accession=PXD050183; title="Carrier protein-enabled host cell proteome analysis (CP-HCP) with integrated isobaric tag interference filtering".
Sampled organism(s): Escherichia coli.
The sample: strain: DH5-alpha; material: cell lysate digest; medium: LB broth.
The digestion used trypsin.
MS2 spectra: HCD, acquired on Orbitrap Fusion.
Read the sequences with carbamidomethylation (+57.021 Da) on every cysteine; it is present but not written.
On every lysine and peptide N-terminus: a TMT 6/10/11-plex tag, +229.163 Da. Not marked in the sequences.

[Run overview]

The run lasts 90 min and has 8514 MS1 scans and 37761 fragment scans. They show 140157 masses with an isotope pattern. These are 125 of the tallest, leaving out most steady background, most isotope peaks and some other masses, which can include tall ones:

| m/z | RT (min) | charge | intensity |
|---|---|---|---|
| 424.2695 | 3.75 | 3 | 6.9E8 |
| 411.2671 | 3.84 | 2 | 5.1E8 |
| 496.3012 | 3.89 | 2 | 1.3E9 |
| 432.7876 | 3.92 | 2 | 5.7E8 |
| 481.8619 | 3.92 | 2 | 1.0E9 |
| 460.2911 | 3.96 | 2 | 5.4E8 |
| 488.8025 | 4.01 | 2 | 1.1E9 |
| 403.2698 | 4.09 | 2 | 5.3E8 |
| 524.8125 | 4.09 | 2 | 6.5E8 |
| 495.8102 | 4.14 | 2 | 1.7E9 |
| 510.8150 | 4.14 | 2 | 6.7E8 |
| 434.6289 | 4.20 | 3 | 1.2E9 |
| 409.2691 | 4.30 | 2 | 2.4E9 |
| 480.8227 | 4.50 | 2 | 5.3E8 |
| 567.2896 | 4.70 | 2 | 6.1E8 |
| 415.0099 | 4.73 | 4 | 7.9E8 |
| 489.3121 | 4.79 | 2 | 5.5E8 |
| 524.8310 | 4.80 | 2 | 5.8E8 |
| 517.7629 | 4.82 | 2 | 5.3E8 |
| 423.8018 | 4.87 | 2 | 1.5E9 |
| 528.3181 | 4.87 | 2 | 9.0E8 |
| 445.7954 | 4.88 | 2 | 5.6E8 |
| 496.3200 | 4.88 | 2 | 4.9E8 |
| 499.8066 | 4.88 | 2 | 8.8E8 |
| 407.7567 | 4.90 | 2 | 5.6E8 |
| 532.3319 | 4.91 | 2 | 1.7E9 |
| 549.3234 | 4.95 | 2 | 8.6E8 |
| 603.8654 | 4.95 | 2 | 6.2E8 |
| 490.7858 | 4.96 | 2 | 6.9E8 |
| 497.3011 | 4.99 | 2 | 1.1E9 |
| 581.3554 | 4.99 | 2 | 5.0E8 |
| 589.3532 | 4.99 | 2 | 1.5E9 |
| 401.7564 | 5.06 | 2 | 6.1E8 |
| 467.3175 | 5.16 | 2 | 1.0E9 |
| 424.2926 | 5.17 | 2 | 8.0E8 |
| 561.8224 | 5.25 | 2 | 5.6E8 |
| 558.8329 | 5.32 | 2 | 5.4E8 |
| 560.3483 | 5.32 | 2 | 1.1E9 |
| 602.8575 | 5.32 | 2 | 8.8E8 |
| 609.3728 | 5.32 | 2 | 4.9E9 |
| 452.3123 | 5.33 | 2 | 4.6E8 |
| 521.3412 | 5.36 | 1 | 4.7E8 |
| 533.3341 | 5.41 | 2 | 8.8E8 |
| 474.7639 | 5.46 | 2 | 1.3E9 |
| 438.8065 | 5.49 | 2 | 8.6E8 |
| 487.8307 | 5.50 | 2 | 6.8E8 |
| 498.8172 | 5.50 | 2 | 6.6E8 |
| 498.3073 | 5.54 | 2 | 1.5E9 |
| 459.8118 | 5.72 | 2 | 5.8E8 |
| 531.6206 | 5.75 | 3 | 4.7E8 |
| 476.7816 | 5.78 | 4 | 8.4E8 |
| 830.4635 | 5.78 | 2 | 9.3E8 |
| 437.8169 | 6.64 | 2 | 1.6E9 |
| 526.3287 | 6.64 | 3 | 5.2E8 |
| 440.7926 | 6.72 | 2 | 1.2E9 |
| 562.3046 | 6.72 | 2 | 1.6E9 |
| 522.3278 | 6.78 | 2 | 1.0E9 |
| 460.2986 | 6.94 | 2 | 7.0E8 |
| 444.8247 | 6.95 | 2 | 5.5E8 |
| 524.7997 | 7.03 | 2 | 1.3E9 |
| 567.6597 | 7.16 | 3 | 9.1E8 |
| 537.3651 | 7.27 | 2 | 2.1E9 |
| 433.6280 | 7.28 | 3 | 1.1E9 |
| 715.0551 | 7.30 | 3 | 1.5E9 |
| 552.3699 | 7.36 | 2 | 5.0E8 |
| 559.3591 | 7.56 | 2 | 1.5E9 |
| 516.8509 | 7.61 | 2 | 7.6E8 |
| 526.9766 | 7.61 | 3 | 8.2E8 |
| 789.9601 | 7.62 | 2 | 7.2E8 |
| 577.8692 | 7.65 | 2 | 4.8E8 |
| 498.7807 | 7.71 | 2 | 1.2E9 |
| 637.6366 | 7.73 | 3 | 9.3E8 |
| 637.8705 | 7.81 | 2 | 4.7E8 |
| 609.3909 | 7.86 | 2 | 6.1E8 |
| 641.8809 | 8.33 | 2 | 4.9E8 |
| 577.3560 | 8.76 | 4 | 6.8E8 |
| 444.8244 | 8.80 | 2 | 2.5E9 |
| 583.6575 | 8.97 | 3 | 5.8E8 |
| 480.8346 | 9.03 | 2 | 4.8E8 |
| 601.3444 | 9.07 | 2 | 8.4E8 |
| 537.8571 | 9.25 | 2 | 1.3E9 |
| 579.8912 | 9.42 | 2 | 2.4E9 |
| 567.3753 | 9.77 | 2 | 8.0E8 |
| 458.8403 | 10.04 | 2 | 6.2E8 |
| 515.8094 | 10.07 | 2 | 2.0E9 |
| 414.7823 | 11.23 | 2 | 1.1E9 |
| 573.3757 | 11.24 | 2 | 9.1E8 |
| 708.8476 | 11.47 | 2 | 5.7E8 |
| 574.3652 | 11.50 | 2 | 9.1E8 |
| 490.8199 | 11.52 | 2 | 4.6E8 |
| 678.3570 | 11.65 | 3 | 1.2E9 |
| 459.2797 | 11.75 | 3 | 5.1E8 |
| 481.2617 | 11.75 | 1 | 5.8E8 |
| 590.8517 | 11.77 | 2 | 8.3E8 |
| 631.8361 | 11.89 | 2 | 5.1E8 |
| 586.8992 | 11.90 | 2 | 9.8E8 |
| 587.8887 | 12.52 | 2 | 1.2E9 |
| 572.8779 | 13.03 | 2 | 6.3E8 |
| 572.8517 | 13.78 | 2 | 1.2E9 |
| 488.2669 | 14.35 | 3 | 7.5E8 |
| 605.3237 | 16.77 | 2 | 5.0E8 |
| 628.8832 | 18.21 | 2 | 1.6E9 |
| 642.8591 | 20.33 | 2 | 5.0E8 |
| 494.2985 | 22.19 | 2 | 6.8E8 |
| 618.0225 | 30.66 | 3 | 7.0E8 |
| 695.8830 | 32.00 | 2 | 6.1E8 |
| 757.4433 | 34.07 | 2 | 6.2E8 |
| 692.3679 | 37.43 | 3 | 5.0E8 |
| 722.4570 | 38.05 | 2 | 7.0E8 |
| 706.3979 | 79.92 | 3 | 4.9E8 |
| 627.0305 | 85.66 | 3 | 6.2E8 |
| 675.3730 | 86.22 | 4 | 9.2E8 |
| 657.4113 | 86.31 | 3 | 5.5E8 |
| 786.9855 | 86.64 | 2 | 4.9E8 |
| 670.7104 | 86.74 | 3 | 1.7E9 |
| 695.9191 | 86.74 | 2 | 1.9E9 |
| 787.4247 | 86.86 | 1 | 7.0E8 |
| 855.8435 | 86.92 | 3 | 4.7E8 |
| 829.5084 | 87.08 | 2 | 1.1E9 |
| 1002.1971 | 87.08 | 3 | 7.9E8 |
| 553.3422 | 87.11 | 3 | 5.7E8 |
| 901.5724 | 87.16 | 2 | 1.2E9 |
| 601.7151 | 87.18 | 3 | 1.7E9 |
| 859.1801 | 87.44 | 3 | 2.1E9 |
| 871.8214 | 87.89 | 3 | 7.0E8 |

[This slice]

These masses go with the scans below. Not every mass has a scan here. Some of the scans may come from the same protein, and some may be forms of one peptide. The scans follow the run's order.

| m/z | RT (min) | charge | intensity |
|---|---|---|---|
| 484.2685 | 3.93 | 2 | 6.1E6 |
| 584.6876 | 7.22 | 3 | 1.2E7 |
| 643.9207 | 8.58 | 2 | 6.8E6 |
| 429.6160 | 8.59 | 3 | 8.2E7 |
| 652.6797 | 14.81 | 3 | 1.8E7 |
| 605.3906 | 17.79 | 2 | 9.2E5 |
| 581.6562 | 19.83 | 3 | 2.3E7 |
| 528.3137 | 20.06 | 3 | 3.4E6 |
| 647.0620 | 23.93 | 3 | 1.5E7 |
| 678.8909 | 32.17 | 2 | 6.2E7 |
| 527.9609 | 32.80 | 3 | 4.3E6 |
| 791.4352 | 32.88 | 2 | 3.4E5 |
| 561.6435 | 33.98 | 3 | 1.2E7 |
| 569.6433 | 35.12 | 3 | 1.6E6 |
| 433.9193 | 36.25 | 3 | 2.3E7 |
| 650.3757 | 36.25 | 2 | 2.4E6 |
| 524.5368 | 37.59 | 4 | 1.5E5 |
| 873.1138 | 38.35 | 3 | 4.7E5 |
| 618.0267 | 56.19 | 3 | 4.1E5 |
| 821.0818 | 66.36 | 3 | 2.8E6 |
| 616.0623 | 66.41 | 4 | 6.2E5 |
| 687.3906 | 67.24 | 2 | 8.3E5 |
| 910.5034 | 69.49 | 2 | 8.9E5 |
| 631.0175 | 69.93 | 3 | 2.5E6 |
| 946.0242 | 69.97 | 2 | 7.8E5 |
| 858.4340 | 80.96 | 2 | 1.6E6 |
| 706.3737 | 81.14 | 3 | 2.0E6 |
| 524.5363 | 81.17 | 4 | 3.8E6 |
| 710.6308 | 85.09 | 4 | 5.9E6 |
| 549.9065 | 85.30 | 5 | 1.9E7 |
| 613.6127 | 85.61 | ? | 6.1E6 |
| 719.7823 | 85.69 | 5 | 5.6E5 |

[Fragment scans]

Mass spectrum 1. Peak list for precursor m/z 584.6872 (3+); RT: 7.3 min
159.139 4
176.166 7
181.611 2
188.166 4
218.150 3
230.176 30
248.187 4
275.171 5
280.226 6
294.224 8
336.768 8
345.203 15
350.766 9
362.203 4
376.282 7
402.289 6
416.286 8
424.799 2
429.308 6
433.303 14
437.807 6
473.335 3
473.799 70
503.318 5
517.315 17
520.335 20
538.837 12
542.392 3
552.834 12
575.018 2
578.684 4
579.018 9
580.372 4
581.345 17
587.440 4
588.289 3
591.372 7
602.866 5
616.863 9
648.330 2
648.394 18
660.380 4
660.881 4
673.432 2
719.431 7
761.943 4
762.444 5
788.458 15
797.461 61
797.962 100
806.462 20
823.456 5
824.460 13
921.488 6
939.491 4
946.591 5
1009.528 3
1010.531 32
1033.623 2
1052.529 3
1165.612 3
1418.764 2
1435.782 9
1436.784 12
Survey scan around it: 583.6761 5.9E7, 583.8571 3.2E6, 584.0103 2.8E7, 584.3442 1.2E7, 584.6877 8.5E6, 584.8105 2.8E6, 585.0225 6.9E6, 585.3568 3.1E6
Annotated peaks: y1 at 376.282, y2 at 433.303, y3 at 520.335, y4 at 591.372, y5 at 648.394, y6 at 719.431, y7 at 806.462, y8 at 921.488, y9 at 1052.529, y10 at 1165.612, b1 at 587.440, b1²⁺ at 294.224, b2²⁺ at 350.766, b3²⁺ at 416.286, b4 at 946.591, b4²⁺ at 473.799, b5 at 1033.623, b5²⁺ at 517.315, b6²⁺ at 552.834, b7²⁺ at 581.345, b8²⁺ at 616.863, b9²⁺ at 660.380, y7-H2O at 788.458, prec-H2O³⁺ at 578.684, prec-NH3³⁺ at 579.018, b9²⁺+i at 660.881
Candidates, best first:
1. KLMDSAGASGK (confidence 0.99)
Protein: Alpha-galactosidase (melA, P06720)

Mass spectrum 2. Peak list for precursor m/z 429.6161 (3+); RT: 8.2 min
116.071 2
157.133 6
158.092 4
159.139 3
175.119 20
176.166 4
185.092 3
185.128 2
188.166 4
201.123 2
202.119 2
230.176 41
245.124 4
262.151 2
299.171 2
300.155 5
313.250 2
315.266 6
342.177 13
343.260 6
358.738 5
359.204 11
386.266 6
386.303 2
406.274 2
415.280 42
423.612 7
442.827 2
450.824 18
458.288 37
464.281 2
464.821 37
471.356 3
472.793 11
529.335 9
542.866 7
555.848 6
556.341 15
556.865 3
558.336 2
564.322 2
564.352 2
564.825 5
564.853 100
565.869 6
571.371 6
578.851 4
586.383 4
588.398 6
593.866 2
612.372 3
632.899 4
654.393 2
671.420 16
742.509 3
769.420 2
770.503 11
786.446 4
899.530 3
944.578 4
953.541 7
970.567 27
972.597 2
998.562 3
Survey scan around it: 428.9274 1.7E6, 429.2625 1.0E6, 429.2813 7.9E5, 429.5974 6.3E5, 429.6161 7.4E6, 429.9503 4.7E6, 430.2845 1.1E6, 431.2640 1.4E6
Annotated peaks: y1 at 175.119, y2 at 262.151, y3 at 359.204, y4²⁺ at 358.738, y5²⁺ at 415.280, y6 at 944.578, y6²⁺ at 472.793, b1 at 343.260, b2 at 458.288, b3 at 571.371, b4²⁺ at 464.821, b6²⁺ at 556.865, y1-NH3 at 158.092, y2-NH3 at 245.124, y3-NH3 at 342.177, y5-H2O²⁺ at 406.274, y6-NH3²⁺ at 464.281, a1 at 315.266, prec-H2O³⁺ at 423.612, int(DIK) at 586.383
Candidates, best first:
1. IDIKPSR (confidence 0.99)
Protein: Alpha-galactosidase (melA, P06720)

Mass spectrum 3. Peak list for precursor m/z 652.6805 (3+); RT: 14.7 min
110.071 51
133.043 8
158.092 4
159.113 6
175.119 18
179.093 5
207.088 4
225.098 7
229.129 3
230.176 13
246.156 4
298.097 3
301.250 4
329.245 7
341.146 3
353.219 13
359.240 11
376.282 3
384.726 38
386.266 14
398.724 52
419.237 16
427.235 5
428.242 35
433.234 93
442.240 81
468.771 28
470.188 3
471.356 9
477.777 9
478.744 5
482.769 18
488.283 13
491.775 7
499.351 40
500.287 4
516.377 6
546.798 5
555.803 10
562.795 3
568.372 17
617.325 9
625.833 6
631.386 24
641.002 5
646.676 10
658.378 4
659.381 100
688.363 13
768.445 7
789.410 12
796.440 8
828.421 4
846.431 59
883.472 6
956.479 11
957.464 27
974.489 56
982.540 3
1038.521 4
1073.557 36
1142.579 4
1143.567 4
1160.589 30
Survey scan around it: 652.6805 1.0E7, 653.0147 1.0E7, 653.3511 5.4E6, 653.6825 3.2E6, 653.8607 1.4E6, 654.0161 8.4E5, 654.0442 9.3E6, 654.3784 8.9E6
Annotated peaks: y1 at 175.119, y2 at 246.156, y3 at 359.240, y4 at 488.283, y5 at 617.325, y6 at 688.363, y7 at 789.410, y8 at 846.431, y9 at 974.489, y10 at 1073.557, y11 at 1160.589, b1 at 329.245, b2 at 386.266, b3 at 499.351, b4 at 659.381, b5 at 796.440, b5²⁺ at 398.724, b6 at 883.472, b6²⁺ at 442.240, b7 at 982.540, b7²⁺ at 491.775, b8²⁺ at 555.803, y1-NH3 at 158.092, y2-NH3 at 229.129, y8-H2O at 828.421, y9-H2O at 956.479, y9-NH3 at 957.464, y9-H2O²⁺ at 478.744, y11-H2O at 1142.579, y11-NH3 at 1143.567, b6-H2O²⁺ at 433.234, b7-H2O²⁺ at 482.769, b8-H2O²⁺ at 546.798, b10-H2O²⁺ at 625.833, a3 at 471.356, a4 at 631.386, a5 at 768.445, prec-H2O³⁺ at 646.676, int(HS-H2O) at 207.088, int(HS) at 225.098, int(CH) at 298.097, imm(H) at 110.071, imm(C(cam)) at 133.043
Candidates, best first:
1. VGLCHSVQGTAEELAR (confidence 0.99)
Protein: Alpha-galactosidase (melA, P06720)

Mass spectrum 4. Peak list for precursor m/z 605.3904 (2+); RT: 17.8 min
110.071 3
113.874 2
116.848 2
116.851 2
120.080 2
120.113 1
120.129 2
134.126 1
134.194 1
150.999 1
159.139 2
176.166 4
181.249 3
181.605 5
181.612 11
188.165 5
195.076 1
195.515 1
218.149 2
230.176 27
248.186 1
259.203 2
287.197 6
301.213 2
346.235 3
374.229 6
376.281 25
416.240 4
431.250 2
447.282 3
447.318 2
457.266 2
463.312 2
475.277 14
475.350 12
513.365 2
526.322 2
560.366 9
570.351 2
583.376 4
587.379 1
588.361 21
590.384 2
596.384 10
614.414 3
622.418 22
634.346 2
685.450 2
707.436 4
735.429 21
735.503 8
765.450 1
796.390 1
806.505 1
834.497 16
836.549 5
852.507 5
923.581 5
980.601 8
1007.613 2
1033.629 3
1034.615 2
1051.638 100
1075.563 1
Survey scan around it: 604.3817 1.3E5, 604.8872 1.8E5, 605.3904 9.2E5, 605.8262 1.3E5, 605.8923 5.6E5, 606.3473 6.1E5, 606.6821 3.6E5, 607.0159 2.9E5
Annotated peaks: y1 at 376.281, y2 at 475.350, y3 at 622.418, y4 at 735.503, y5 at 836.549, y6 at 923.581, b1 at 287.197, b2 at 374.229, b3 at 475.277, b4 at 588.361, b5 at 735.429, b6 at 834.497, b3-H2O at 457.266, b4-H2O at 570.351, a1 at 259.203, a2 at 346.235, a3 at 447.282, a4 at 560.366, a5 at 707.436, a6 at 806.505, prec-H2O²⁺ at 596.384, imm(F) at 120.080
Candidates, best first:
1. GSTIFVK (confidence 0.99)
Protein: Alpha-galactosidase (melA, P06720)

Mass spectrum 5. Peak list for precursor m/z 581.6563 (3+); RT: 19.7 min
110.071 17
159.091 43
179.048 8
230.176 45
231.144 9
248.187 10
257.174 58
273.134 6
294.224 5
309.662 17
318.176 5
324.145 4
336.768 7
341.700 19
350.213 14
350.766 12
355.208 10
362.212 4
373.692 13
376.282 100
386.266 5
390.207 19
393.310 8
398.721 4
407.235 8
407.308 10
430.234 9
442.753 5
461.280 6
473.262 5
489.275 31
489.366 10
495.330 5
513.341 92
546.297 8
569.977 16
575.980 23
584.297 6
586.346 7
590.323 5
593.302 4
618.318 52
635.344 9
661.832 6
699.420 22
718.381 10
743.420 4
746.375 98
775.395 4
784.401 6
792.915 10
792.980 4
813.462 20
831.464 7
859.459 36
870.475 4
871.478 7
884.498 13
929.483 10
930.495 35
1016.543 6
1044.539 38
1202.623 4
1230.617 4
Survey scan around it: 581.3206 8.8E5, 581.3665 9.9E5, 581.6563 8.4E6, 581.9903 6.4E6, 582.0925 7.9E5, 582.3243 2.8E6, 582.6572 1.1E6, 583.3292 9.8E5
Annotated peaks: y1 at 376.282, y2 at 513.341, y2²⁺ at 257.174, y3 at 699.420, y3²⁺ at 350.213, y4 at 813.462, y4²⁺ at 407.235, y5 at 884.498, y5²⁺ at 442.753, b1 at 390.207, b2 at 489.275, b3 at 618.318, b4 at 746.375, b5 at 859.459, b6 at 930.495, b7 at 1044.539, b8 at 1230.617, y2-H2O at 495.330, y3-NH3²⁺ at 341.700, y4-NH3²⁺ at 398.721, a1 at 362.212, a2 at 461.280, a3 at 590.323, a4 at 718.381, a5 at 831.464, a7 at 1016.543, a8 at 1202.623, prec-NH3³⁺ at 575.980, int(WH) at 324.145, imm(H) at 110.071, imm(W) at 159.091
Candidates, best first:
1. CVEQLANWHK (confidence 0.99)
Protein: Alpha-galactosidase (melA, P06720)

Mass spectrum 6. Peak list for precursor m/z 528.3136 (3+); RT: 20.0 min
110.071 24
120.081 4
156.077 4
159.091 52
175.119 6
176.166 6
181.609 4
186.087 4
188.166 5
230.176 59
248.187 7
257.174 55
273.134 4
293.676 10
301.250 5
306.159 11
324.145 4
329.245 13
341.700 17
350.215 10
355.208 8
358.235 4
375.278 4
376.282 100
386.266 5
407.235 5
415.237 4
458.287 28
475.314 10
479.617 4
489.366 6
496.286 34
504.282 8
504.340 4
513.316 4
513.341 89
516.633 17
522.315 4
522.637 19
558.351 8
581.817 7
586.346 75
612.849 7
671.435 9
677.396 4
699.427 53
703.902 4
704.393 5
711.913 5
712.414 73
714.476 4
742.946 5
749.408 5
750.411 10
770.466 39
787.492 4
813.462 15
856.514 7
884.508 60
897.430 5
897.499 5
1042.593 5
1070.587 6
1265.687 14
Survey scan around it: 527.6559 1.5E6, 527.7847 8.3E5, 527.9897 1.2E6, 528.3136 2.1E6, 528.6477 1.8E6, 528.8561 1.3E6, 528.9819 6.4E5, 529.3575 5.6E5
Against scan 5, this peptide measures about 160.03 Da lighter. Recurring here: that scan's y1, y2, y2²⁺, y3²⁺, y4 and y4²⁺. Moved by the same mass: scan 5's b2 to 329.245 (b1 here), b3 to 458.287 (b2 here), b4 to 586.346 (b3 here), b5 to 699.427 (b4 here), b6 to 770.466 (b5 here).
Annotated peaks: y1 at 376.282, y2 at 513.341, y2²⁺ at 257.174, y3²⁺ at 350.215, y4 at 813.462, y4²⁺ at 407.235, b1 at 329.245, b2 at 458.287, b3 at 586.346, b4 at 699.427, b5 at 770.466, b6 at 884.508, b7 at 1070.587, y3-NH3²⁺ at 341.700, a1 at 301.250, a3 at 558.351, a4 at 671.435, a6 at 856.514, a7 at 1042.593, prec-H2O³⁺ at 522.315, prec-NH3³⁺ at 522.637, imm(H) at 110.071, imm(W) at 159.091
Candidates, best first:
1. VEQLANWHK (confidence 0.99)
Protein: Alpha-galactosidase (melA, P06720)

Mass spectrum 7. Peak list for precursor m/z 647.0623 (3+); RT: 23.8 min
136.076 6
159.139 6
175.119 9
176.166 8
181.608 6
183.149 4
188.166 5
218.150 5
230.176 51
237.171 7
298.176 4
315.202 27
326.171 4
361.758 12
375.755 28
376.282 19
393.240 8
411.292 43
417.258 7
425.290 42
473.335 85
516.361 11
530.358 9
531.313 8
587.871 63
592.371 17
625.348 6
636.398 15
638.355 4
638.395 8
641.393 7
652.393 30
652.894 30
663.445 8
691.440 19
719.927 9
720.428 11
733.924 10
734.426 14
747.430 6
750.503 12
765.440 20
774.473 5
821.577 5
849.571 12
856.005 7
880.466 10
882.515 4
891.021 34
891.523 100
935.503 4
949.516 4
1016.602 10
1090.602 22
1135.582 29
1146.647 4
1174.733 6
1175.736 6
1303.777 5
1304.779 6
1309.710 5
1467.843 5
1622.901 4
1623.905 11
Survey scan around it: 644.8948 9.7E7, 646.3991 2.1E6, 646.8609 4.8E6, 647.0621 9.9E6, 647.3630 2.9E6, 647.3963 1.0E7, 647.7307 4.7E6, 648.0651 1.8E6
Annotated peaks: y1 at 376.282, y2 at 473.335, y2²⁺ at 237.171, y3 at 636.398, y4 at 765.440, y5 at 880.466, y7 at 1090.602, b1 at 393.240, b2 at 750.503, b2²⁺ at 375.755, b3 at 849.571, b3²⁺ at 425.290, b5²⁺ at 530.358, b6 at 1174.733, b6²⁺ at 587.871, b7 at 1303.777, b7²⁺ at 652.393, b8²⁺ at 733.924, y4-H2O at 747.430, a3 at 821.577, prec-NH3³⁺ at 641.393, imm(Y) at 136.076, b7²⁺+i at 652.894, b8²⁺+i at 734.426, b6+i at 1175.736, b7+i at 1304.779
Candidates, best first:
1. YKVPLDEYPK (confidence 0.99)
Protein: Alpha-galactosidase (melA, P06720)

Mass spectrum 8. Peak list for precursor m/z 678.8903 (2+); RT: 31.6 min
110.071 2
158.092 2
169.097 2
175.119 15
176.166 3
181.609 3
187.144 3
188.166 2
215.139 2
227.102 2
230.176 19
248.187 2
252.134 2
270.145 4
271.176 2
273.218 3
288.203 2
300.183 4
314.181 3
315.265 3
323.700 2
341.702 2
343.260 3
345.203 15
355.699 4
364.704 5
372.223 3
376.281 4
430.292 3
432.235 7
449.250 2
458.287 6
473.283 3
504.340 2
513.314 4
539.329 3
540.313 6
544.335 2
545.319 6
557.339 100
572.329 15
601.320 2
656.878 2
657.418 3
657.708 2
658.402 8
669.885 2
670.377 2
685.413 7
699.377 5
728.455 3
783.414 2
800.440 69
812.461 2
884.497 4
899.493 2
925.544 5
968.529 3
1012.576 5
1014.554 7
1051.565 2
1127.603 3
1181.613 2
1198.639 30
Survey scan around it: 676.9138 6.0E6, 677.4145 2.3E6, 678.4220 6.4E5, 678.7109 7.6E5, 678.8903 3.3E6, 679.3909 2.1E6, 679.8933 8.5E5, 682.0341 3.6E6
Annotated peaks: y1 at 175.119, y2 at 288.203, y5 at 557.339, y8 at 899.493, y9 at 1012.576, b1 at 345.203, b2 at 458.287, b3 at 572.329, b4 at 685.413, b5 at 800.440, b7 at 968.529, y1-NH3 at 158.092, y2-NH3 at 271.176, y3-NH3 at 372.223, y5-H2O at 539.329, y5-NH3 at 540.313, b5-NH3 at 783.414, b8-H2O at 1051.565, a2 at 430.292, a3 at 544.335, a4 at 657.418, prec-H2O²⁺ at 669.885, prec-NH3²⁺ at 670.377, int(PA) at 169.097, int(TL-CO) at 187.144, int(TL) at 215.139, int(PAT-H2O) at 252.134, int(PAT) at 270.145
Candidates, best first:
1. DLNIDPATLR (confidence 0.99)
Protein: Alpha-galactosidase (melA, P06720)

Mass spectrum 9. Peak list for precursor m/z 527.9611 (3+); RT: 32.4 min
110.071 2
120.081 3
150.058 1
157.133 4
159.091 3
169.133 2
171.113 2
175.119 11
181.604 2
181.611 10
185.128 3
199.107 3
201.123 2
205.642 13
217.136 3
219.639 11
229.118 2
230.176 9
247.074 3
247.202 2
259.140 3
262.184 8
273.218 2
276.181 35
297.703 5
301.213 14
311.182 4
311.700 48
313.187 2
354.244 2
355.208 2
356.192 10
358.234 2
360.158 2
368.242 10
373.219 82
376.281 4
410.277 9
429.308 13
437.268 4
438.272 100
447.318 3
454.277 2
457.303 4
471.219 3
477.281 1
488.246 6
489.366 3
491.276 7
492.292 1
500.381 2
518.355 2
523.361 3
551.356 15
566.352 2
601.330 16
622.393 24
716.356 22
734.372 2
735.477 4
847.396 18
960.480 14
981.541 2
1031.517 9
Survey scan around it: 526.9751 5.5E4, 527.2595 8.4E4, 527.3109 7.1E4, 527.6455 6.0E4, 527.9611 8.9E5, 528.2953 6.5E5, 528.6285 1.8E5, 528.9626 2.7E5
Annotated peaks: y1 at 175.119, y3 at 373.219, y4 at 488.246, y5 at 601.330, y6 at 716.356, y7 at 847.396, y8 at 960.480, y9 at 1031.517, b1 at 301.213, b2 at 438.272, b2²⁺ at 219.639, b3 at 551.356, b3²⁺ at 276.181, b4 at 622.393, b4²⁺ at 311.700, b5 at 735.477, b5²⁺ at 368.242, b7 at 981.541, b7²⁺ at 491.276, y2-NH3 at 259.140, y3-H2O at 355.208, y3-NH3 at 356.192, y4-NH3 at 471.219, a1 at 273.218, a2 at 410.277, a3 at 523.361, int(IA-CO) at 157.133, int(PT-CO) at 171.113, int(IA) at 185.128, int(PT) at 199.107, int(DI-CO) at 201.123, int(DI) at 229.118, int(MD) at 247.074, int(LMD) at 360.158, imm(H) at 110.071
Candidates, best first:
1. AHIALMDIDPTR (confidence 0.99)
Protein: Alpha-galactosidase (melA, P06720)

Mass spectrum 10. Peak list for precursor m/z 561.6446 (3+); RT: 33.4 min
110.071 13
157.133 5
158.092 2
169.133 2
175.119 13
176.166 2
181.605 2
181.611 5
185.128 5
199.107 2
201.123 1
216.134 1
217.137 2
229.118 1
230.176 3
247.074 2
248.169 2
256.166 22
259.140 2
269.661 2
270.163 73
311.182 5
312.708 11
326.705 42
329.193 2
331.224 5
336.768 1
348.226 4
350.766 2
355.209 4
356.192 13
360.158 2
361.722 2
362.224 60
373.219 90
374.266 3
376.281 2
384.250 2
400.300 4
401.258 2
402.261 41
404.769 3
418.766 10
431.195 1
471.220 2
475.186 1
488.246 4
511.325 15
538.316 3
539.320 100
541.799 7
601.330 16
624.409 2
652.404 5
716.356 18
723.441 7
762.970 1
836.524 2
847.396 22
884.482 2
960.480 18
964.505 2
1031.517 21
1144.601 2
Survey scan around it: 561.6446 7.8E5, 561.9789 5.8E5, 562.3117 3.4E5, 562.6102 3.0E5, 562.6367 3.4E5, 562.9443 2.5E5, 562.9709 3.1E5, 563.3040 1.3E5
Compared with scan 9, this peptide measures about 101.05 Da heavier. Recurring here: that scan's y1, y3, y4, y5, y6, y7, y8 and y9. Shifted by that mass, divided by the ion's charge: scan 9's b1 to 402.261 (b2 here), b2 to 539.320 (b3 here), b2²⁺ to 270.163 (b3²⁺ here), b3 to 652.404 (b4 here), b3²⁺ to 326.705 (b4²⁺ here).
Annotated peaks: y1 at 175.119, y3 at 373.219, y4 at 488.246, y5 at 601.330, y6 at 716.356, y7 at 847.396, y8 at 960.480, y9 at 1031.517, y10 at 1144.601, b1 at 331.224, b2 at 402.261, b3 at 539.320, b3²⁺ at 270.163, b4 at 652.404, b4²⁺ at 326.705, b5 at 723.441, b5²⁺ at 362.224, b6 at 836.524, b6²⁺ at 418.766, b8²⁺ at 541.799, y1-NH3 at 158.092, y2-NH3 at 259.140, y3-H2O at 355.209, y3-NH3 at 356.192, y4-NH3 at 471.220, b2-H2O at 384.250, a2 at 374.266, a3 at 511.325, a4 at 624.409, int(IA-CO) at 157.133, int(IA) at 185.128, int(PT) at 199.107, int(DI-CO) at 201.123, int(DI) at 229.118, int(MD) at 247.074, int(LMD) at 360.158, int(ALMD) at 431.195, int(MDID) at 475.186, imm(H) at 110.071
Candidates, best first:
1. TAHIALMDIDPTR (confidence 0.99)
Protein: Alpha-galactosidase (melA, P06720)

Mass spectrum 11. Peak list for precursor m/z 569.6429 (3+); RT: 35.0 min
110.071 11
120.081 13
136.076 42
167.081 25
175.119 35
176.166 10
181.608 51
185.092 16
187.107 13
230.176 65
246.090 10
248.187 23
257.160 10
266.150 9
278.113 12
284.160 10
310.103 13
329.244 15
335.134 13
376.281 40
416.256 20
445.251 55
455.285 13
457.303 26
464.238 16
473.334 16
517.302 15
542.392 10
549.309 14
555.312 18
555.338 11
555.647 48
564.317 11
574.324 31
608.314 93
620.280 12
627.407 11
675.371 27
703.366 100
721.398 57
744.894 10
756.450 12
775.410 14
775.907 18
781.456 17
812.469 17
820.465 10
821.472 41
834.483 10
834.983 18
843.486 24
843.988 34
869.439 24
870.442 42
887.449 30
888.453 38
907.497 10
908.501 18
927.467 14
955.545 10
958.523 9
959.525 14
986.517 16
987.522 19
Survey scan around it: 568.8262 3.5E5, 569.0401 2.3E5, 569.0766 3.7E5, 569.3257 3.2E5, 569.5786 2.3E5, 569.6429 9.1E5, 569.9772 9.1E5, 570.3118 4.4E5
Annotated peaks: y1 at 175.119, y4 at 445.251, y5 at 608.314, y6 at 721.398, y7 at 820.465, y8 at 907.497, b1 at 416.256, b2 at 517.302, b3 at 574.324, b4 at 703.366, b6 at 887.449, b7 at 986.517, y2-NH3 at 257.160, y9-NH3 at 987.522, b6-H2O at 869.439, a4 at 675.371, a7 at 958.523, int(PSV-H2O) at 266.150, int(PSV) at 284.160, int(YGN) at 335.134, imm(Y) at 136.076
Candidates, best first:
1. WTGEPSVIYGNVR (confidence 0.99)
Protein: Alpha-galactosidase (melA, P06720)

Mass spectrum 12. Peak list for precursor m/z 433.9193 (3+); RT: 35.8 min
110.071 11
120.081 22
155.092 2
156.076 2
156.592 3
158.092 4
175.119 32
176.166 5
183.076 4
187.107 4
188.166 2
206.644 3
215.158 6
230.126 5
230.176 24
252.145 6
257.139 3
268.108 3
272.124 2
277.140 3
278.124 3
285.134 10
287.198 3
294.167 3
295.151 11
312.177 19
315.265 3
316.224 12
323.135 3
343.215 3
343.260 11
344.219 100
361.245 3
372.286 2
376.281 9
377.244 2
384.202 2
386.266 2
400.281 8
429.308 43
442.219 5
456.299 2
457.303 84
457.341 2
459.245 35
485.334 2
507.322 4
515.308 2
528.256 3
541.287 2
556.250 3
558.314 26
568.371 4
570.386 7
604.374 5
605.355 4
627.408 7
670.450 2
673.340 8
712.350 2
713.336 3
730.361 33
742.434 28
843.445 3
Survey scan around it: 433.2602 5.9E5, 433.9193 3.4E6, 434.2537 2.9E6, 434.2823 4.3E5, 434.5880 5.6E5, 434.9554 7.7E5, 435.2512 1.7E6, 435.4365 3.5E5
Annotated peaks: y1 at 175.119, y2 at 312.177, y2²⁺ at 156.592, y3 at 459.245, y3²⁺ at 230.126, y4 at 558.314, y5 at 673.340, y6 at 730.361, y7 at 843.445, b4 at 627.408, b5 at 742.434, y1-NH3 at 158.092, y2-H2O at 294.167, y2-NH3 at 295.151, y3-NH3 at 442.219, y4-NH3 at 541.287, y6-H2O at 712.350, y6-NH3 at 713.336, int(FH-CO) at 257.139, int(GDV) at 272.124, int(FH) at 285.134, int(VFH) at 384.202, imm(H) at 110.071, imm(F) at 120.081
Candidates, best first:
1. NILGDVFHR (confidence 0.99)
Protein: Alpha-galactosidase (melA, P06720)

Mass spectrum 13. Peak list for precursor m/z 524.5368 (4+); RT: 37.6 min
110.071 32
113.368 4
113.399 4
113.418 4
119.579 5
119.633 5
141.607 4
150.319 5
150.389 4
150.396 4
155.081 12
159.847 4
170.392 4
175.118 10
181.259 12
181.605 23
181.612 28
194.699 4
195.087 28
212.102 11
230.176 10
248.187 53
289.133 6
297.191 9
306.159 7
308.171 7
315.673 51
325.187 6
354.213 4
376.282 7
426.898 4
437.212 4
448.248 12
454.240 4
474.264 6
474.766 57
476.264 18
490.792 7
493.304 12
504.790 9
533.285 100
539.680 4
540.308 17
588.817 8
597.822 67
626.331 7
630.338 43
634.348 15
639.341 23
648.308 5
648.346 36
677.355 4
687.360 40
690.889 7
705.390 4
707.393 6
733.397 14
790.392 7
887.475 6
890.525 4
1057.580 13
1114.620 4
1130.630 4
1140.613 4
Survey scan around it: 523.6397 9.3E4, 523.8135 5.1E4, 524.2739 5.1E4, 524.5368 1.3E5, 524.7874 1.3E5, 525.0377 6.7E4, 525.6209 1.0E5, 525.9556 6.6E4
Annotated peaks: y1 at 175.118, y2 at 306.159, y4 at 476.264, y5 at 533.285, y6 at 630.338, y6²⁺ at 315.673, y7 at 687.360, b6²⁺ at 448.248, b7²⁺ at 504.790, b8²⁺ at 540.308, b9²⁺ at 597.822, b10²⁺ at 648.346, b12²⁺ at 733.397, y2-NH3 at 289.133, b9-H2O²⁺ at 588.817, b10-H2O²⁺ at 639.341, int(GP) at 155.081, int(GPG) at 212.102, int(LGPG) at 325.187, imm(H) at 110.071
Candidates, best first:
1. HGLEQTIADTLGPGGIMR (confidence 0.99)
Protein: Alpha-galactosidase (melA, P06720)

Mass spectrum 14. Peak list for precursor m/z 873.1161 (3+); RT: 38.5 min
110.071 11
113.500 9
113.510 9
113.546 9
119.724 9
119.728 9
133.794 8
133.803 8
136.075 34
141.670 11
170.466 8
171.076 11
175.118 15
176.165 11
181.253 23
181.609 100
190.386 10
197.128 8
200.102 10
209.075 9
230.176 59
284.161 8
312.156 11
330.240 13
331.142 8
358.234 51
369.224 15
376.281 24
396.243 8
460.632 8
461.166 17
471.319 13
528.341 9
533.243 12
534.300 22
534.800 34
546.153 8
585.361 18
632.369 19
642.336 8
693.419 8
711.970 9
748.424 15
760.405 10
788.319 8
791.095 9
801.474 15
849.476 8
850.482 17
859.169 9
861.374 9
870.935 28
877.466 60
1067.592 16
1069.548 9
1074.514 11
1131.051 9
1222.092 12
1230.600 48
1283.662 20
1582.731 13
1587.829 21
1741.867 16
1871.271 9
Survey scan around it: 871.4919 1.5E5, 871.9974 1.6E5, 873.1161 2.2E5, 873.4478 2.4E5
Annotated peaks: y1 at 175.118, y4²⁺ at 396.243, y6 at 1067.592, y6²⁺ at 534.300, y8 at 1283.662, y8²⁺ at 642.336, y12²⁺ at 870.935, b1 at 358.234, b2 at 471.319, b3 at 528.341, b4 at 585.361, b5 at 748.424, b6 at 877.466, b17²⁺ at 1222.092, a1 at 330.240, a6 at 849.476, imm(Y) at 136.075
Candidates, best first:
1. QIGGYEPCTVTDFEVCKR (confidence 0.99)
Protein: Alpha-galactosidase (melA, P06720)

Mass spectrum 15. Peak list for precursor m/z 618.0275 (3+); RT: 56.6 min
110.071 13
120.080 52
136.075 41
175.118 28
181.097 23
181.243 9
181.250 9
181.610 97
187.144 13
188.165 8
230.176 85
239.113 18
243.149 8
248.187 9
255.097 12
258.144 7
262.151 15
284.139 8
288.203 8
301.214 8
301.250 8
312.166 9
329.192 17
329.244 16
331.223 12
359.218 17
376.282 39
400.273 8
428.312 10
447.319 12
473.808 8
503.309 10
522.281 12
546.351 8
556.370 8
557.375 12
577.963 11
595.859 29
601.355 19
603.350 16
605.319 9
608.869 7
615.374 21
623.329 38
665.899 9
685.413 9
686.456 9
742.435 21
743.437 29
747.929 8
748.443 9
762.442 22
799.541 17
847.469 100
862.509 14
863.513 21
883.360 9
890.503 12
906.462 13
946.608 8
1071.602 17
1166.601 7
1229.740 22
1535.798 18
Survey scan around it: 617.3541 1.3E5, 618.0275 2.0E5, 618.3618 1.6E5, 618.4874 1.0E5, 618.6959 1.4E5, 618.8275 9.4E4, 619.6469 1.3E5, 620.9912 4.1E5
Annotated peaks: y1 at 175.118, y3 at 329.192, y4 at 686.456, y5 at 799.541, y5²⁺ at 400.273, y6 at 946.608, y6²⁺ at 473.808, y8 at 1229.740, y8²⁺ at 615.374, y9²⁺ at 665.899, b1 at 359.218, b2 at 522.281, b3 at 623.329, b5 at 906.462, b7 at 1166.601, b8²⁺ at 762.442, y3-NH3 at 312.166, b3-H2O at 605.319, a1 at 331.223, imm(F) at 120.080, imm(Y) at 136.075
Candidates, best first:
1. EYTPWFIKPGR (confidence 0.99)
Protein: Alpha-galactosidase (melA, P06720)

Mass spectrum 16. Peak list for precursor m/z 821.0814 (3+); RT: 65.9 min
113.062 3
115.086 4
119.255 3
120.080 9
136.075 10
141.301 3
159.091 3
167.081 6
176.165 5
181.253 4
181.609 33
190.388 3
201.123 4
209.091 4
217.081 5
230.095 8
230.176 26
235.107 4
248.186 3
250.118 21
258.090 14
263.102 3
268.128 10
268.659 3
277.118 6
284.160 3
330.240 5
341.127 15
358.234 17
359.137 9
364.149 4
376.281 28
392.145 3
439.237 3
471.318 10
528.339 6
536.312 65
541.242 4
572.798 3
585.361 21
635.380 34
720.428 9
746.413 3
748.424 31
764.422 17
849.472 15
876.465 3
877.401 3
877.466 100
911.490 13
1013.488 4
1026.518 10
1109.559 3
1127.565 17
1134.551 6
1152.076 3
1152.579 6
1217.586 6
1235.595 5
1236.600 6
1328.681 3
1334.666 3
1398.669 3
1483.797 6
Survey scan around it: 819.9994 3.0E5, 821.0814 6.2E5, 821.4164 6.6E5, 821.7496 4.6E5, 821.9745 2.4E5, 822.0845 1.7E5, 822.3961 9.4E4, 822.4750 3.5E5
Relative to scan 14, this peptide measures about 156.10 Da lighter. The peaks in common include that scan's b1, b2, b3, b4, b5 and b6. Moved by the same mass: scan 14's y6 to 911.490 (y5 here), y8 to 1127.565 (y7 here).
Annotated peaks: y1 at 376.281, y2 at 536.312, y2²⁺ at 268.659, y3 at 635.380, y4 at 764.422, y5 at 911.490, y6 at 1026.518, y7 at 1127.565, b1 at 358.234, b2 at 471.318, b3 at 528.339, b4 at 585.361, b5 at 748.424, b6 at 877.466, b8 at 1134.551, b9 at 1235.595, b10 at 1334.666, y4-H2O at 746.413, y7-H2O at 1109.559, b9-H2O at 1217.586, a1 at 330.240, a5 at 720.428, a6 at 849.472, int(TV) at 201.123, int(PC-CO) at 230.095, int(PC) at 258.090, int(FE) at 277.118, int(DFE) at 392.145, imm(F) at 120.080, imm(Y) at 136.075, b9+i at 1236.600
Candidates, best first:
1. QIGGYEPCTVTDFEVCK (confidence 0.99)
Protein: Alpha-galactosidase (melA, P06720)

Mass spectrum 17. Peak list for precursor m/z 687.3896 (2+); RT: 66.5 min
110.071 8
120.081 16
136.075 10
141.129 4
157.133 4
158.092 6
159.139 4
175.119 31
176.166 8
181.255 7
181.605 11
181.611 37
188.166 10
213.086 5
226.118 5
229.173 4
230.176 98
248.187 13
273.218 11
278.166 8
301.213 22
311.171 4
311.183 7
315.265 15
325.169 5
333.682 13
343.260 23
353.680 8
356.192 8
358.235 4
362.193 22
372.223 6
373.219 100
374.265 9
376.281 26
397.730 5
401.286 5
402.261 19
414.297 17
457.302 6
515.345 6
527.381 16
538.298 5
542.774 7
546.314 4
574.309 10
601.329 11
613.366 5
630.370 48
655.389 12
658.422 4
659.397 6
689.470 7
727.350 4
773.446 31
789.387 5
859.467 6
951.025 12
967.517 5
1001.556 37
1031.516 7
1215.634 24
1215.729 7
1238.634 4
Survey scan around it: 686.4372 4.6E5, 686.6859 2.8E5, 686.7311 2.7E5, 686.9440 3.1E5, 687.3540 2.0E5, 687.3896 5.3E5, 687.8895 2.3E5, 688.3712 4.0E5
Relative to scan 9, this peptide measures about 208.10 Da lighter. Recurring here: that scan's y1, y3, y5 and y9. Shifted by that mass: that scan's b3 to 343.260 (b1 here), b4 to 414.297 (b2 here), b5 to 527.381 (b3 here), b7 to 773.446 (b5 here).
Annotated peaks: y1 at 175.119, y3 at 373.219, y5 at 601.329, y9 at 1031.516, b1 at 343.260, b2 at 414.297, b3 at 527.381, b4 at 658.422, b5 at 773.446, b7 at 1001.556, y1-NH3 at 158.092, y3-NH3 at 356.192, a1 at 315.265
Candidates, best first:
1. IALMDIDPTR (confidence 0.99)
Protein: Alpha-galactosidase (melA, P06720)

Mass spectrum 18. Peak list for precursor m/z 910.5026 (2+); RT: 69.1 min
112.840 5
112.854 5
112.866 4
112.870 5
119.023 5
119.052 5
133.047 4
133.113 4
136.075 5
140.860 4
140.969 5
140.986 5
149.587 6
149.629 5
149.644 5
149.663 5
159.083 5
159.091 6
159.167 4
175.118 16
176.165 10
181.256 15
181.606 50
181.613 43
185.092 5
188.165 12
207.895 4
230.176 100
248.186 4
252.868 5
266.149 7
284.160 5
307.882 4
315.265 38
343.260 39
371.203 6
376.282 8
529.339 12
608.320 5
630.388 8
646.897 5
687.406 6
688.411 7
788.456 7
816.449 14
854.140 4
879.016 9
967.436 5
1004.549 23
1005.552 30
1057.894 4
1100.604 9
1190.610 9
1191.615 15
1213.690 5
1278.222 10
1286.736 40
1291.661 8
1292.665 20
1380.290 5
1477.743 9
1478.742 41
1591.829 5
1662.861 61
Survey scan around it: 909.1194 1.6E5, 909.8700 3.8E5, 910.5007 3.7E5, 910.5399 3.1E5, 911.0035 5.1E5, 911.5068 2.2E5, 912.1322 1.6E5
Relative to scan 11, this peptide measures about 113.08 Da heavier. The peaks in common include scan 11's y1 and y5. Moved by the same mass: scan 11's b1 to 529.339 (b2 here), b2 to 630.388 (b3 here), b3 to 687.406 (b4 here), b4 to 816.449 (b5 here).
Annotated peaks: y1 at 175.118, y5 at 608.320, y9 at 1004.549, y11 at 1190.610, y12 at 1291.661, y13 at 1477.743, b1 at 343.260, b2 at 529.339, b3 at 630.388, b4 at 687.406, b5 at 816.449, y3-NH3 at 371.203, a1 at 315.265, a5 at 788.456, int(PSV-H2O) at 266.149, int(PSV) at 284.160, imm(Y) at 136.075, imm(W) at 159.091
Candidates, best first:
1. IWTGEPSVIYGNVR (confidence 0.99)
Protein: Alpha-galactosidase (melA, P06720)

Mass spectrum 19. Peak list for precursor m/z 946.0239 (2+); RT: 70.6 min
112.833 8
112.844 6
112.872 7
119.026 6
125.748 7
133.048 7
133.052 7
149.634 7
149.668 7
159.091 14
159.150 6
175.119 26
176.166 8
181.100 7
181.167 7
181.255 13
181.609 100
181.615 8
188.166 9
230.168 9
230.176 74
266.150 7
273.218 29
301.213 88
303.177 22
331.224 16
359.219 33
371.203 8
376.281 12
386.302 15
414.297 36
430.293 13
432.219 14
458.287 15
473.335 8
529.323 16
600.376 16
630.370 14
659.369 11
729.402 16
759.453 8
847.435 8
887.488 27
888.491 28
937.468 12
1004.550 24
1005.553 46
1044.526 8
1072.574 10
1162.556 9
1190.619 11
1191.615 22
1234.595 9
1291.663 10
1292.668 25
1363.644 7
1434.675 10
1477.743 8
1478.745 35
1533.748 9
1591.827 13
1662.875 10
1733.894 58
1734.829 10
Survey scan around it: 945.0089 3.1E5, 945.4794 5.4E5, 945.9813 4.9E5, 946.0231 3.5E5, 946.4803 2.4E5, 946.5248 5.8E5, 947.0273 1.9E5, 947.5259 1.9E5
Against scan 18, this peptide measures about 71.04 Da heavier. Recurring here: that scan's y1, y9, y11, y12 and y13. Shifted by that mass: scan 18's b1 to 414.297 (b2 here), b2 to 600.376 (b3 here), b5 to 887.488 (b6 here).
Annotated peaks: y1 at 175.119, y9 at 1004.550, y11 at 1190.619, y12 at 1291.663, y13 at 1477.743, b1 at 301.213, b2 at 414.297, b3 at 600.376, b6 at 887.488, y3-NH3 at 371.203, a2 at 386.302, imm(W) at 159.091, b6+i at 888.491
Candidates, best first:
1. AIWTGEPSVIYGNVR (confidence 0.85)
Protein: Alpha-galactosidase (melA, P06720)

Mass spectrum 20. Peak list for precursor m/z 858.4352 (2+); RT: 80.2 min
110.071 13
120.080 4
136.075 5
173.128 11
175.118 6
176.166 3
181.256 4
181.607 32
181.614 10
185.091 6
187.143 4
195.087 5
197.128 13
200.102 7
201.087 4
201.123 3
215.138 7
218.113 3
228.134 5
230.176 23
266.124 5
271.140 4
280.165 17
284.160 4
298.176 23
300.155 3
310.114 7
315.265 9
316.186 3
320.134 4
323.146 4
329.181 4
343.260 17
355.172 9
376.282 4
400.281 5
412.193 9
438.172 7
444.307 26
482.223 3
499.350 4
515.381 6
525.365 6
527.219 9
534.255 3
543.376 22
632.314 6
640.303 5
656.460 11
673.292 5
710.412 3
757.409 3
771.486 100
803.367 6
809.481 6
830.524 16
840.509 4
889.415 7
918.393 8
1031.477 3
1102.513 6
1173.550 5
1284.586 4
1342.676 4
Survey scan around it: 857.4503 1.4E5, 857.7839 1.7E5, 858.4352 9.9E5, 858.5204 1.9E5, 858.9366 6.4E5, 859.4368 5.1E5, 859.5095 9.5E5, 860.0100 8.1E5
Annotated peaks: b1 at 343.260, b2 at 400.281, b4 at 710.412, b5 at 809.481, b10 at 1342.676, a1 at 315.265, imm(H) at 110.071, imm(F) at 120.080, imm(Y) at 136.075
Candidates, best first:
1. LGYFVTESSEHFA (confidence 0.50)
Protein: Alpha-galactosidase (melA, P06720), if the peptide is right

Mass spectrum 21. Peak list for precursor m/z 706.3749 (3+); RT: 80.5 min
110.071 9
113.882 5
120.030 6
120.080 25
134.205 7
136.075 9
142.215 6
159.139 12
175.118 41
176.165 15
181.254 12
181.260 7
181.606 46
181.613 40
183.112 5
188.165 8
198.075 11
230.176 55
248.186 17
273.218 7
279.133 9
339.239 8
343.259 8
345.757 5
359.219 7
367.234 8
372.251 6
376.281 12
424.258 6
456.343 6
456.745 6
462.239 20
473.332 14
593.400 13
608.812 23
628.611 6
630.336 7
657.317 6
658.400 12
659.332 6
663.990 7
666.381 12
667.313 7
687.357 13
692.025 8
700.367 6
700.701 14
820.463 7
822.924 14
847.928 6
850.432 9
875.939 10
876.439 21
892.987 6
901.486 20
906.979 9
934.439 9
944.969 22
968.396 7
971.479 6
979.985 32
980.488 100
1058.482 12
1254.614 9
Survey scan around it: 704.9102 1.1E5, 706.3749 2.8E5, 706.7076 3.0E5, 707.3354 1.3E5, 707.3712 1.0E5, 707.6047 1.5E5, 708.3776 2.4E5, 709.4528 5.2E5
Annotated peaks: y1 at 175.118, y6 at 630.336, y7 at 687.357, y9 at 901.486, y17²⁺ at 875.939, b1 at 367.234, b4 at 666.381, b9²⁺ at 608.812, b10²⁺ at 659.332, a1 at 339.239, prec-H2O³⁺ at 700.367, prec-NH3³⁺ at 700.701, imm(H) at 110.071
Candidates, best first:
1. HGLEQTIADTLGPGGIMR, carrying a sodium ion in place of a proton (+21.982 Da) at an undetermined site (confidence 0.40)
Protein: Alpha-galactosidase (melA, P06720), if the peptide is right

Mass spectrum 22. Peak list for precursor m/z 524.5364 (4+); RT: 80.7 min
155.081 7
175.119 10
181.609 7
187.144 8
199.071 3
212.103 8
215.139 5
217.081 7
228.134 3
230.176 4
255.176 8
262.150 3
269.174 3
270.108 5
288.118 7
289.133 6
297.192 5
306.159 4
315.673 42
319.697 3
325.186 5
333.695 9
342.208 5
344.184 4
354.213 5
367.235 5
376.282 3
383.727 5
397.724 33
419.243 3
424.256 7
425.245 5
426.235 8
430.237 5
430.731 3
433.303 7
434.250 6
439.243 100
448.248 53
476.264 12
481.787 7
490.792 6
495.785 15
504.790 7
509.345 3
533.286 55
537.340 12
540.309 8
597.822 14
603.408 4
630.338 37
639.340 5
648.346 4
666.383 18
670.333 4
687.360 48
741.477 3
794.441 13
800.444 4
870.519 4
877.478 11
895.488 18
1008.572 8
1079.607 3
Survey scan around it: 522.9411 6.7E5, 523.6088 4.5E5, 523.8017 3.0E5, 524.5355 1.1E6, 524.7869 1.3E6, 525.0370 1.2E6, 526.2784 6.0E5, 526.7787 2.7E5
The same precursor as scan 13, but 43 min later. The peaks in common include scan 13's b10²⁺, y1, y2, y4, y5, y6, y6²⁺ and y7.
Annotated peaks: y1 at 175.119, y2 at 306.159, y3 at 419.243, y4 at 476.264, y5 at 533.286, y6 at 630.338, y6²⁺ at 315.673, y7 at 687.360, y7²⁺ at 344.184, y8 at 800.444, b1 at 367.235, b2 at 424.256, b3 at 537.340, b3²⁺ at 269.174, b4 at 666.383, b4²⁺ at 333.695, b5 at 794.441, b5²⁺ at 397.724, b6 at 895.488, b6²⁺ at 448.248, b7 at 1008.572, b7²⁺ at 504.790, b8 at 1079.607, b8²⁺ at 540.309, b9²⁺ at 597.822, b10²⁺ at 648.346, y2-NH3 at 289.133, y7-NH3 at 670.333, b6-H2O at 877.478, b6-H2O²⁺ at 439.243, b7-H2O²⁺ at 495.785, b10-H2O²⁺ at 639.340, a3 at 509.345, int(GP) at 155.081, int(TI-CO) at 187.144, int(DT-H2O) at 199.071, int(GPG) at 212.103, int(TI) at 215.139, int(DT) at 217.081, int(GGI) at 228.134, int(ADT-H2O) at 270.108, int(ADT) at 288.118, int(LGPG) at 325.186
Candidates, best first:
1. HGLEQTIADTLGPGGIMR (confidence 0.99)
Protein: Alpha-galactosidase (melA, P06720)

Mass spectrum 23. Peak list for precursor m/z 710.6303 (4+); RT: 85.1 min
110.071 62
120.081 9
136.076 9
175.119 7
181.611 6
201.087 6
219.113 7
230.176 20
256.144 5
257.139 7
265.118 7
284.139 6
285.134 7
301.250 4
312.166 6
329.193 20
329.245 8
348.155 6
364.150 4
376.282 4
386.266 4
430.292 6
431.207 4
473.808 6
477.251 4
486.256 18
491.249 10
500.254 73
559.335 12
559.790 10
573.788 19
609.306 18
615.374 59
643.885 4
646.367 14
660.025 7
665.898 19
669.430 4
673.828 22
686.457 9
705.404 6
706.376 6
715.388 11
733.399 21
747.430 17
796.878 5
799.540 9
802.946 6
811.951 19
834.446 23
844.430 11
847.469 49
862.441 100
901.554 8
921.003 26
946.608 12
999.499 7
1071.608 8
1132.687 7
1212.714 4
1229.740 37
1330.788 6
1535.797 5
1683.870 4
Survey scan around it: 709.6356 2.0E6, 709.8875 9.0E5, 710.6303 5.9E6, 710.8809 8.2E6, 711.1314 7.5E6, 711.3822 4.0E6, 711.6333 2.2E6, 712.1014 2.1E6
Relative to scan 15, this peptide measures about 987.43 Da heavier. Recurring here: scan 15's y3, y4, y5, y6, y6²⁺, y8, y8²⁺ and y9²⁺.
Annotated peaks: y1 at 175.119, y3 at 329.193, y4 at 686.457, y5 at 799.540, y6 at 946.608, y6²⁺ at 473.808, y7 at 1132.687, y8 at 1229.740, y8²⁺ at 615.374, y9 at 1330.788, y9²⁺ at 665.898, y10²⁺ at 747.430, y11²⁺ at 811.951, y12²⁺ at 847.469, y13²⁺ at 921.003, y14³⁺ at 660.025, b2 at 430.292, b3 at 559.335, b4 at 646.367, b5 at 733.399, b6 at 862.441, b7 at 999.499, b7²⁺ at 500.254, b8²⁺ at 573.788, b9²⁺ at 609.306, b10²⁺ at 673.828, y3-NH3 at 312.166, y4-NH3 at 669.430, y8-NH3 at 1212.714, y11-H2O²⁺ at 802.946, b5-H2O at 715.388, b6-H2O at 844.430, b7-H2O²⁺ at 491.249, b12-H2O²⁺ at 796.878, a5 at 705.404, a6 at 834.446, prec-NH3⁴⁺ at 706.376, int(AE) at 201.087, int(FA) at 219.113, int(PW-CO) at 256.144, int(HF-CO) at 257.139, int(YT) at 265.118, int(PW) at 284.139, int(HF) at 285.134, int(FAE) at 348.155, int(AEY) at 364.150, int(PWF) at 431.207, int(PWFIK) at 901.554, imm(H) at 110.071, imm(F) at 120.081, imm(Y) at 136.076
Candidates, best first:
1. VTESSEHFAEYTPWFIKPGR (confidence 0.99)
Protein: Alpha-galactosidase (melA, P06720)

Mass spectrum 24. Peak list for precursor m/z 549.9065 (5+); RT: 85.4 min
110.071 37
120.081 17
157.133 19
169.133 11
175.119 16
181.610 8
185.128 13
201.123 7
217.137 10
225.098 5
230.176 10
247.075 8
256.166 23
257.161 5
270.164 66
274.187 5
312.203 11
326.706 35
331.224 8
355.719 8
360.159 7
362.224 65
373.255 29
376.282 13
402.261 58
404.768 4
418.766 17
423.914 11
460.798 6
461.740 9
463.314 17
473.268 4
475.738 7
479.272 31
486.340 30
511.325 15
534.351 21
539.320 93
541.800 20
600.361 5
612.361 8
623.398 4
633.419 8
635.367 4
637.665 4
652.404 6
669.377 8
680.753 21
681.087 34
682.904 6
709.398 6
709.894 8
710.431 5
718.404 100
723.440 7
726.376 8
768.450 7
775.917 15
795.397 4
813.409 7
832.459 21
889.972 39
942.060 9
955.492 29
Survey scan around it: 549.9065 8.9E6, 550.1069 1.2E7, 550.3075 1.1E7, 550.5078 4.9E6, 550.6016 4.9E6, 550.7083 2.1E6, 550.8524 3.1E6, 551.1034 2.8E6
Compared with scan 10, this peptide measures about 1062.58 Da heavier. Recurring here: that scan's b3²⁺, b4, b4²⁺, b5, b5²⁺, b6²⁺, b8²⁺ and y1.
Annotated peaks: y1 at 175.119, y2 at 274.187, y3 at 373.255, y4 at 486.340, y5 at 623.398, y5²⁺ at 312.203, y6 at 710.431, y6²⁺ at 355.719, y12²⁺ at 718.404, y12³⁺ at 479.272, y13²⁺ at 775.917, y14²⁺ at 832.459, y15²⁺ at 889.972, y16²⁺ at 955.492, b3 at 539.320, b3²⁺ at 270.164, b4 at 652.404, b4²⁺ at 326.706, b5 at 723.440, b5²⁺ at 362.224, b6²⁺ at 418.766, b8²⁺ at 541.800, y2-NH3 at 257.161, y12-H2O²⁺ at 709.398, y12-NH3²⁺ at 709.894, int(IA-CO) at 157.133, int(IA) at 185.128, int(SH) at 225.098, int(MD) at 247.075, int(LMD) at 360.159, int(PTRLEE) at 726.376, imm(H) at 110.071
Candidates, best first:
1. TAHIALMDIDPTRLEESHIVVR (confidence 0.99)
Protein: Alpha-galactosidase (melA, P06720)

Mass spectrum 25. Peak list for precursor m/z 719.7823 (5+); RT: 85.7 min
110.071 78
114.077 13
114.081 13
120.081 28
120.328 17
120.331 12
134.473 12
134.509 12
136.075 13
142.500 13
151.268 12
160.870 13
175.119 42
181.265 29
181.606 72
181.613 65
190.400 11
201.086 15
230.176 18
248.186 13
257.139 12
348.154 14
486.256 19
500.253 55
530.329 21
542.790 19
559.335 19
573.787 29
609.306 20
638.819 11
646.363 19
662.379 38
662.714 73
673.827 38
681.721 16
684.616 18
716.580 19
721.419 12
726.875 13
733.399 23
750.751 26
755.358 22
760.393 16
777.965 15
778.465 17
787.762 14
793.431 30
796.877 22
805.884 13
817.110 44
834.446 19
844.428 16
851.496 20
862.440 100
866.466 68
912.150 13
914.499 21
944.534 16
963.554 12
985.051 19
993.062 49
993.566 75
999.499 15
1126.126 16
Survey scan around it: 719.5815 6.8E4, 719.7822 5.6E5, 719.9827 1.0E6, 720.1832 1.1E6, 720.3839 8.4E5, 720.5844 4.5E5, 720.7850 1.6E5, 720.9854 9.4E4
Compared with scan 23, this peptide measures about 755.38 Da heavier. The peaks in common include scan 23's b5, b6, b7, b7²⁺, b8²⁺, b9²⁺, b10²⁺ and y1. Moved by the same mass, divided by the ion's charge: that scan's y6²⁺ to 851.496 (y12²⁺ here), y8²⁺ to 993.062 (y14²⁺ here).
Annotated peaks: y1 at 175.119, y4 at 530.329, y9²⁺ at 542.790, y10²⁺ at 721.419, y11²⁺ at 777.965, y12²⁺ at 851.496, y13²⁺ at 944.534, y14²⁺ at 993.062, y14³⁺ at 662.379, y17³⁺ at 793.431, y18³⁺ at 817.110, b3 at 559.335, b4 at 646.363, b5 at 733.399, b6 at 862.440, b7 at 999.499, b7²⁺ at 500.253, b8²⁺ at 573.787, b9²⁺ at 609.306, b10²⁺ at 673.827, b11²⁺ at 755.358, b12²⁺ at 805.884, b6-H2O at 844.428, b12-H2O²⁺ at 796.877, a6 at 834.446, int(AE) at 201.086, int(FAE) at 348.154, imm(H) at 110.071, imm(F) at 120.081, imm(Y) at 136.075, y14³⁺+i at 662.714, y11²⁺+i at 778.465, y14²⁺+i at 993.566
Candidates, best first:
1. VTESSEHFAEYTPWFIKPGREDLIER (confidence 0.99)
Protein: Alpha-galactosidase (melA, P06720)

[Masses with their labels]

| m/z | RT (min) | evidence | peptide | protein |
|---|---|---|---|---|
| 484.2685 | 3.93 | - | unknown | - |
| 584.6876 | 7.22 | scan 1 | KLMDSAGASGK | melA |
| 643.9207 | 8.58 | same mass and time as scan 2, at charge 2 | IDIKPSR | melA |
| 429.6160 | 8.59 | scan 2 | IDIKPSR | melA |
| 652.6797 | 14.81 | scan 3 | VGLCHSVQGTAEELAR | melA |
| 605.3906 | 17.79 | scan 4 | GSTIFVK | melA |
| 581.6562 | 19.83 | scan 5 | CVEQLANWHK | melA |
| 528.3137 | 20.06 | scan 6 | VEQLANWHK | melA |
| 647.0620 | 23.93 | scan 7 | YKVPLDEYPK | melA |
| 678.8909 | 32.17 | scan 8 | DLNIDPATLR | melA |
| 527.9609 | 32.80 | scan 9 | AHIALMDIDPTR | melA |
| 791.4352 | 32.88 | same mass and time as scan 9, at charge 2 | AHIALMDIDPTR | melA |
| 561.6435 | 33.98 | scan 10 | TAHIALMDIDPTR | melA |
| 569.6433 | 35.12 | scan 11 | WTGEPSVIYGNVR | melA |
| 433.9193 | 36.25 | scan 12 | NILGDVFHR | melA |
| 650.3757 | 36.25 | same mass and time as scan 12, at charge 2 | NILGDVFHR | melA |
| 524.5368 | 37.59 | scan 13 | HGLEQTIADTLGPGGIMR | melA |
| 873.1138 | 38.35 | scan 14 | QIGGYEPCTVTDFEVCKR | melA |
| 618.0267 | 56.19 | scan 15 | EYTPWFIKPGR | melA |
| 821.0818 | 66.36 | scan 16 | QIGGYEPCTVTDFEVCK | melA |
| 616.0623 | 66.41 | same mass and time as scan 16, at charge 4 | QIGGYEPCTVTDFEVCK | melA |
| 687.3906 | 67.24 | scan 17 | IALMDIDPTR | melA |
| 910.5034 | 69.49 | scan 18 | IWTGEPSVIYGNVR | melA |
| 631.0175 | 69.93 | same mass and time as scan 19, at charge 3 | AIWTGEPSVIYGNVR | melA |
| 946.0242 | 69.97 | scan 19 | AIWTGEPSVIYGNVR | melA |
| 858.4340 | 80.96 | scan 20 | LGYFVTESSEHFA (only a guess) | melA, if the peptide is right |
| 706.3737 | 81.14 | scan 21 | HGLEQTIADTLGPGGIMR and a sodium ion in place of a proton (+21.982 Da), position not fixed by the fragments (only a guess) | melA, if the peptide is right |
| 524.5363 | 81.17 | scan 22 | HGLEQTIADTLGPGGIMR | melA |
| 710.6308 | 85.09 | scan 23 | VTESSEHFAEYTPWFIKPGR | melA |
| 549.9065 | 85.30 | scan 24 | TAHIALMDIDPTRLEESHIVVR | melA |
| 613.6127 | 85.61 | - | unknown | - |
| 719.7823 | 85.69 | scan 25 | VTESSEHFAEYTPWFIKPGREDLIER | melA |

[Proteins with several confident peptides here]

- Scans 1, 2, 3, 4, 5, 6, 7, 8, 9, 10, 11, 12, 13, 14, 15, 16, 17, 18, 19, 22, 23, 24 and 25: 22 peptides of Alpha-galactosidase (melA, P06720). These scans cover residues 13-28, 33-65, 87-122, 170-195, 262-297, 299-308, 319-325 and 334-348 of its 451 residues. Scans 20 and 21 may belong here too.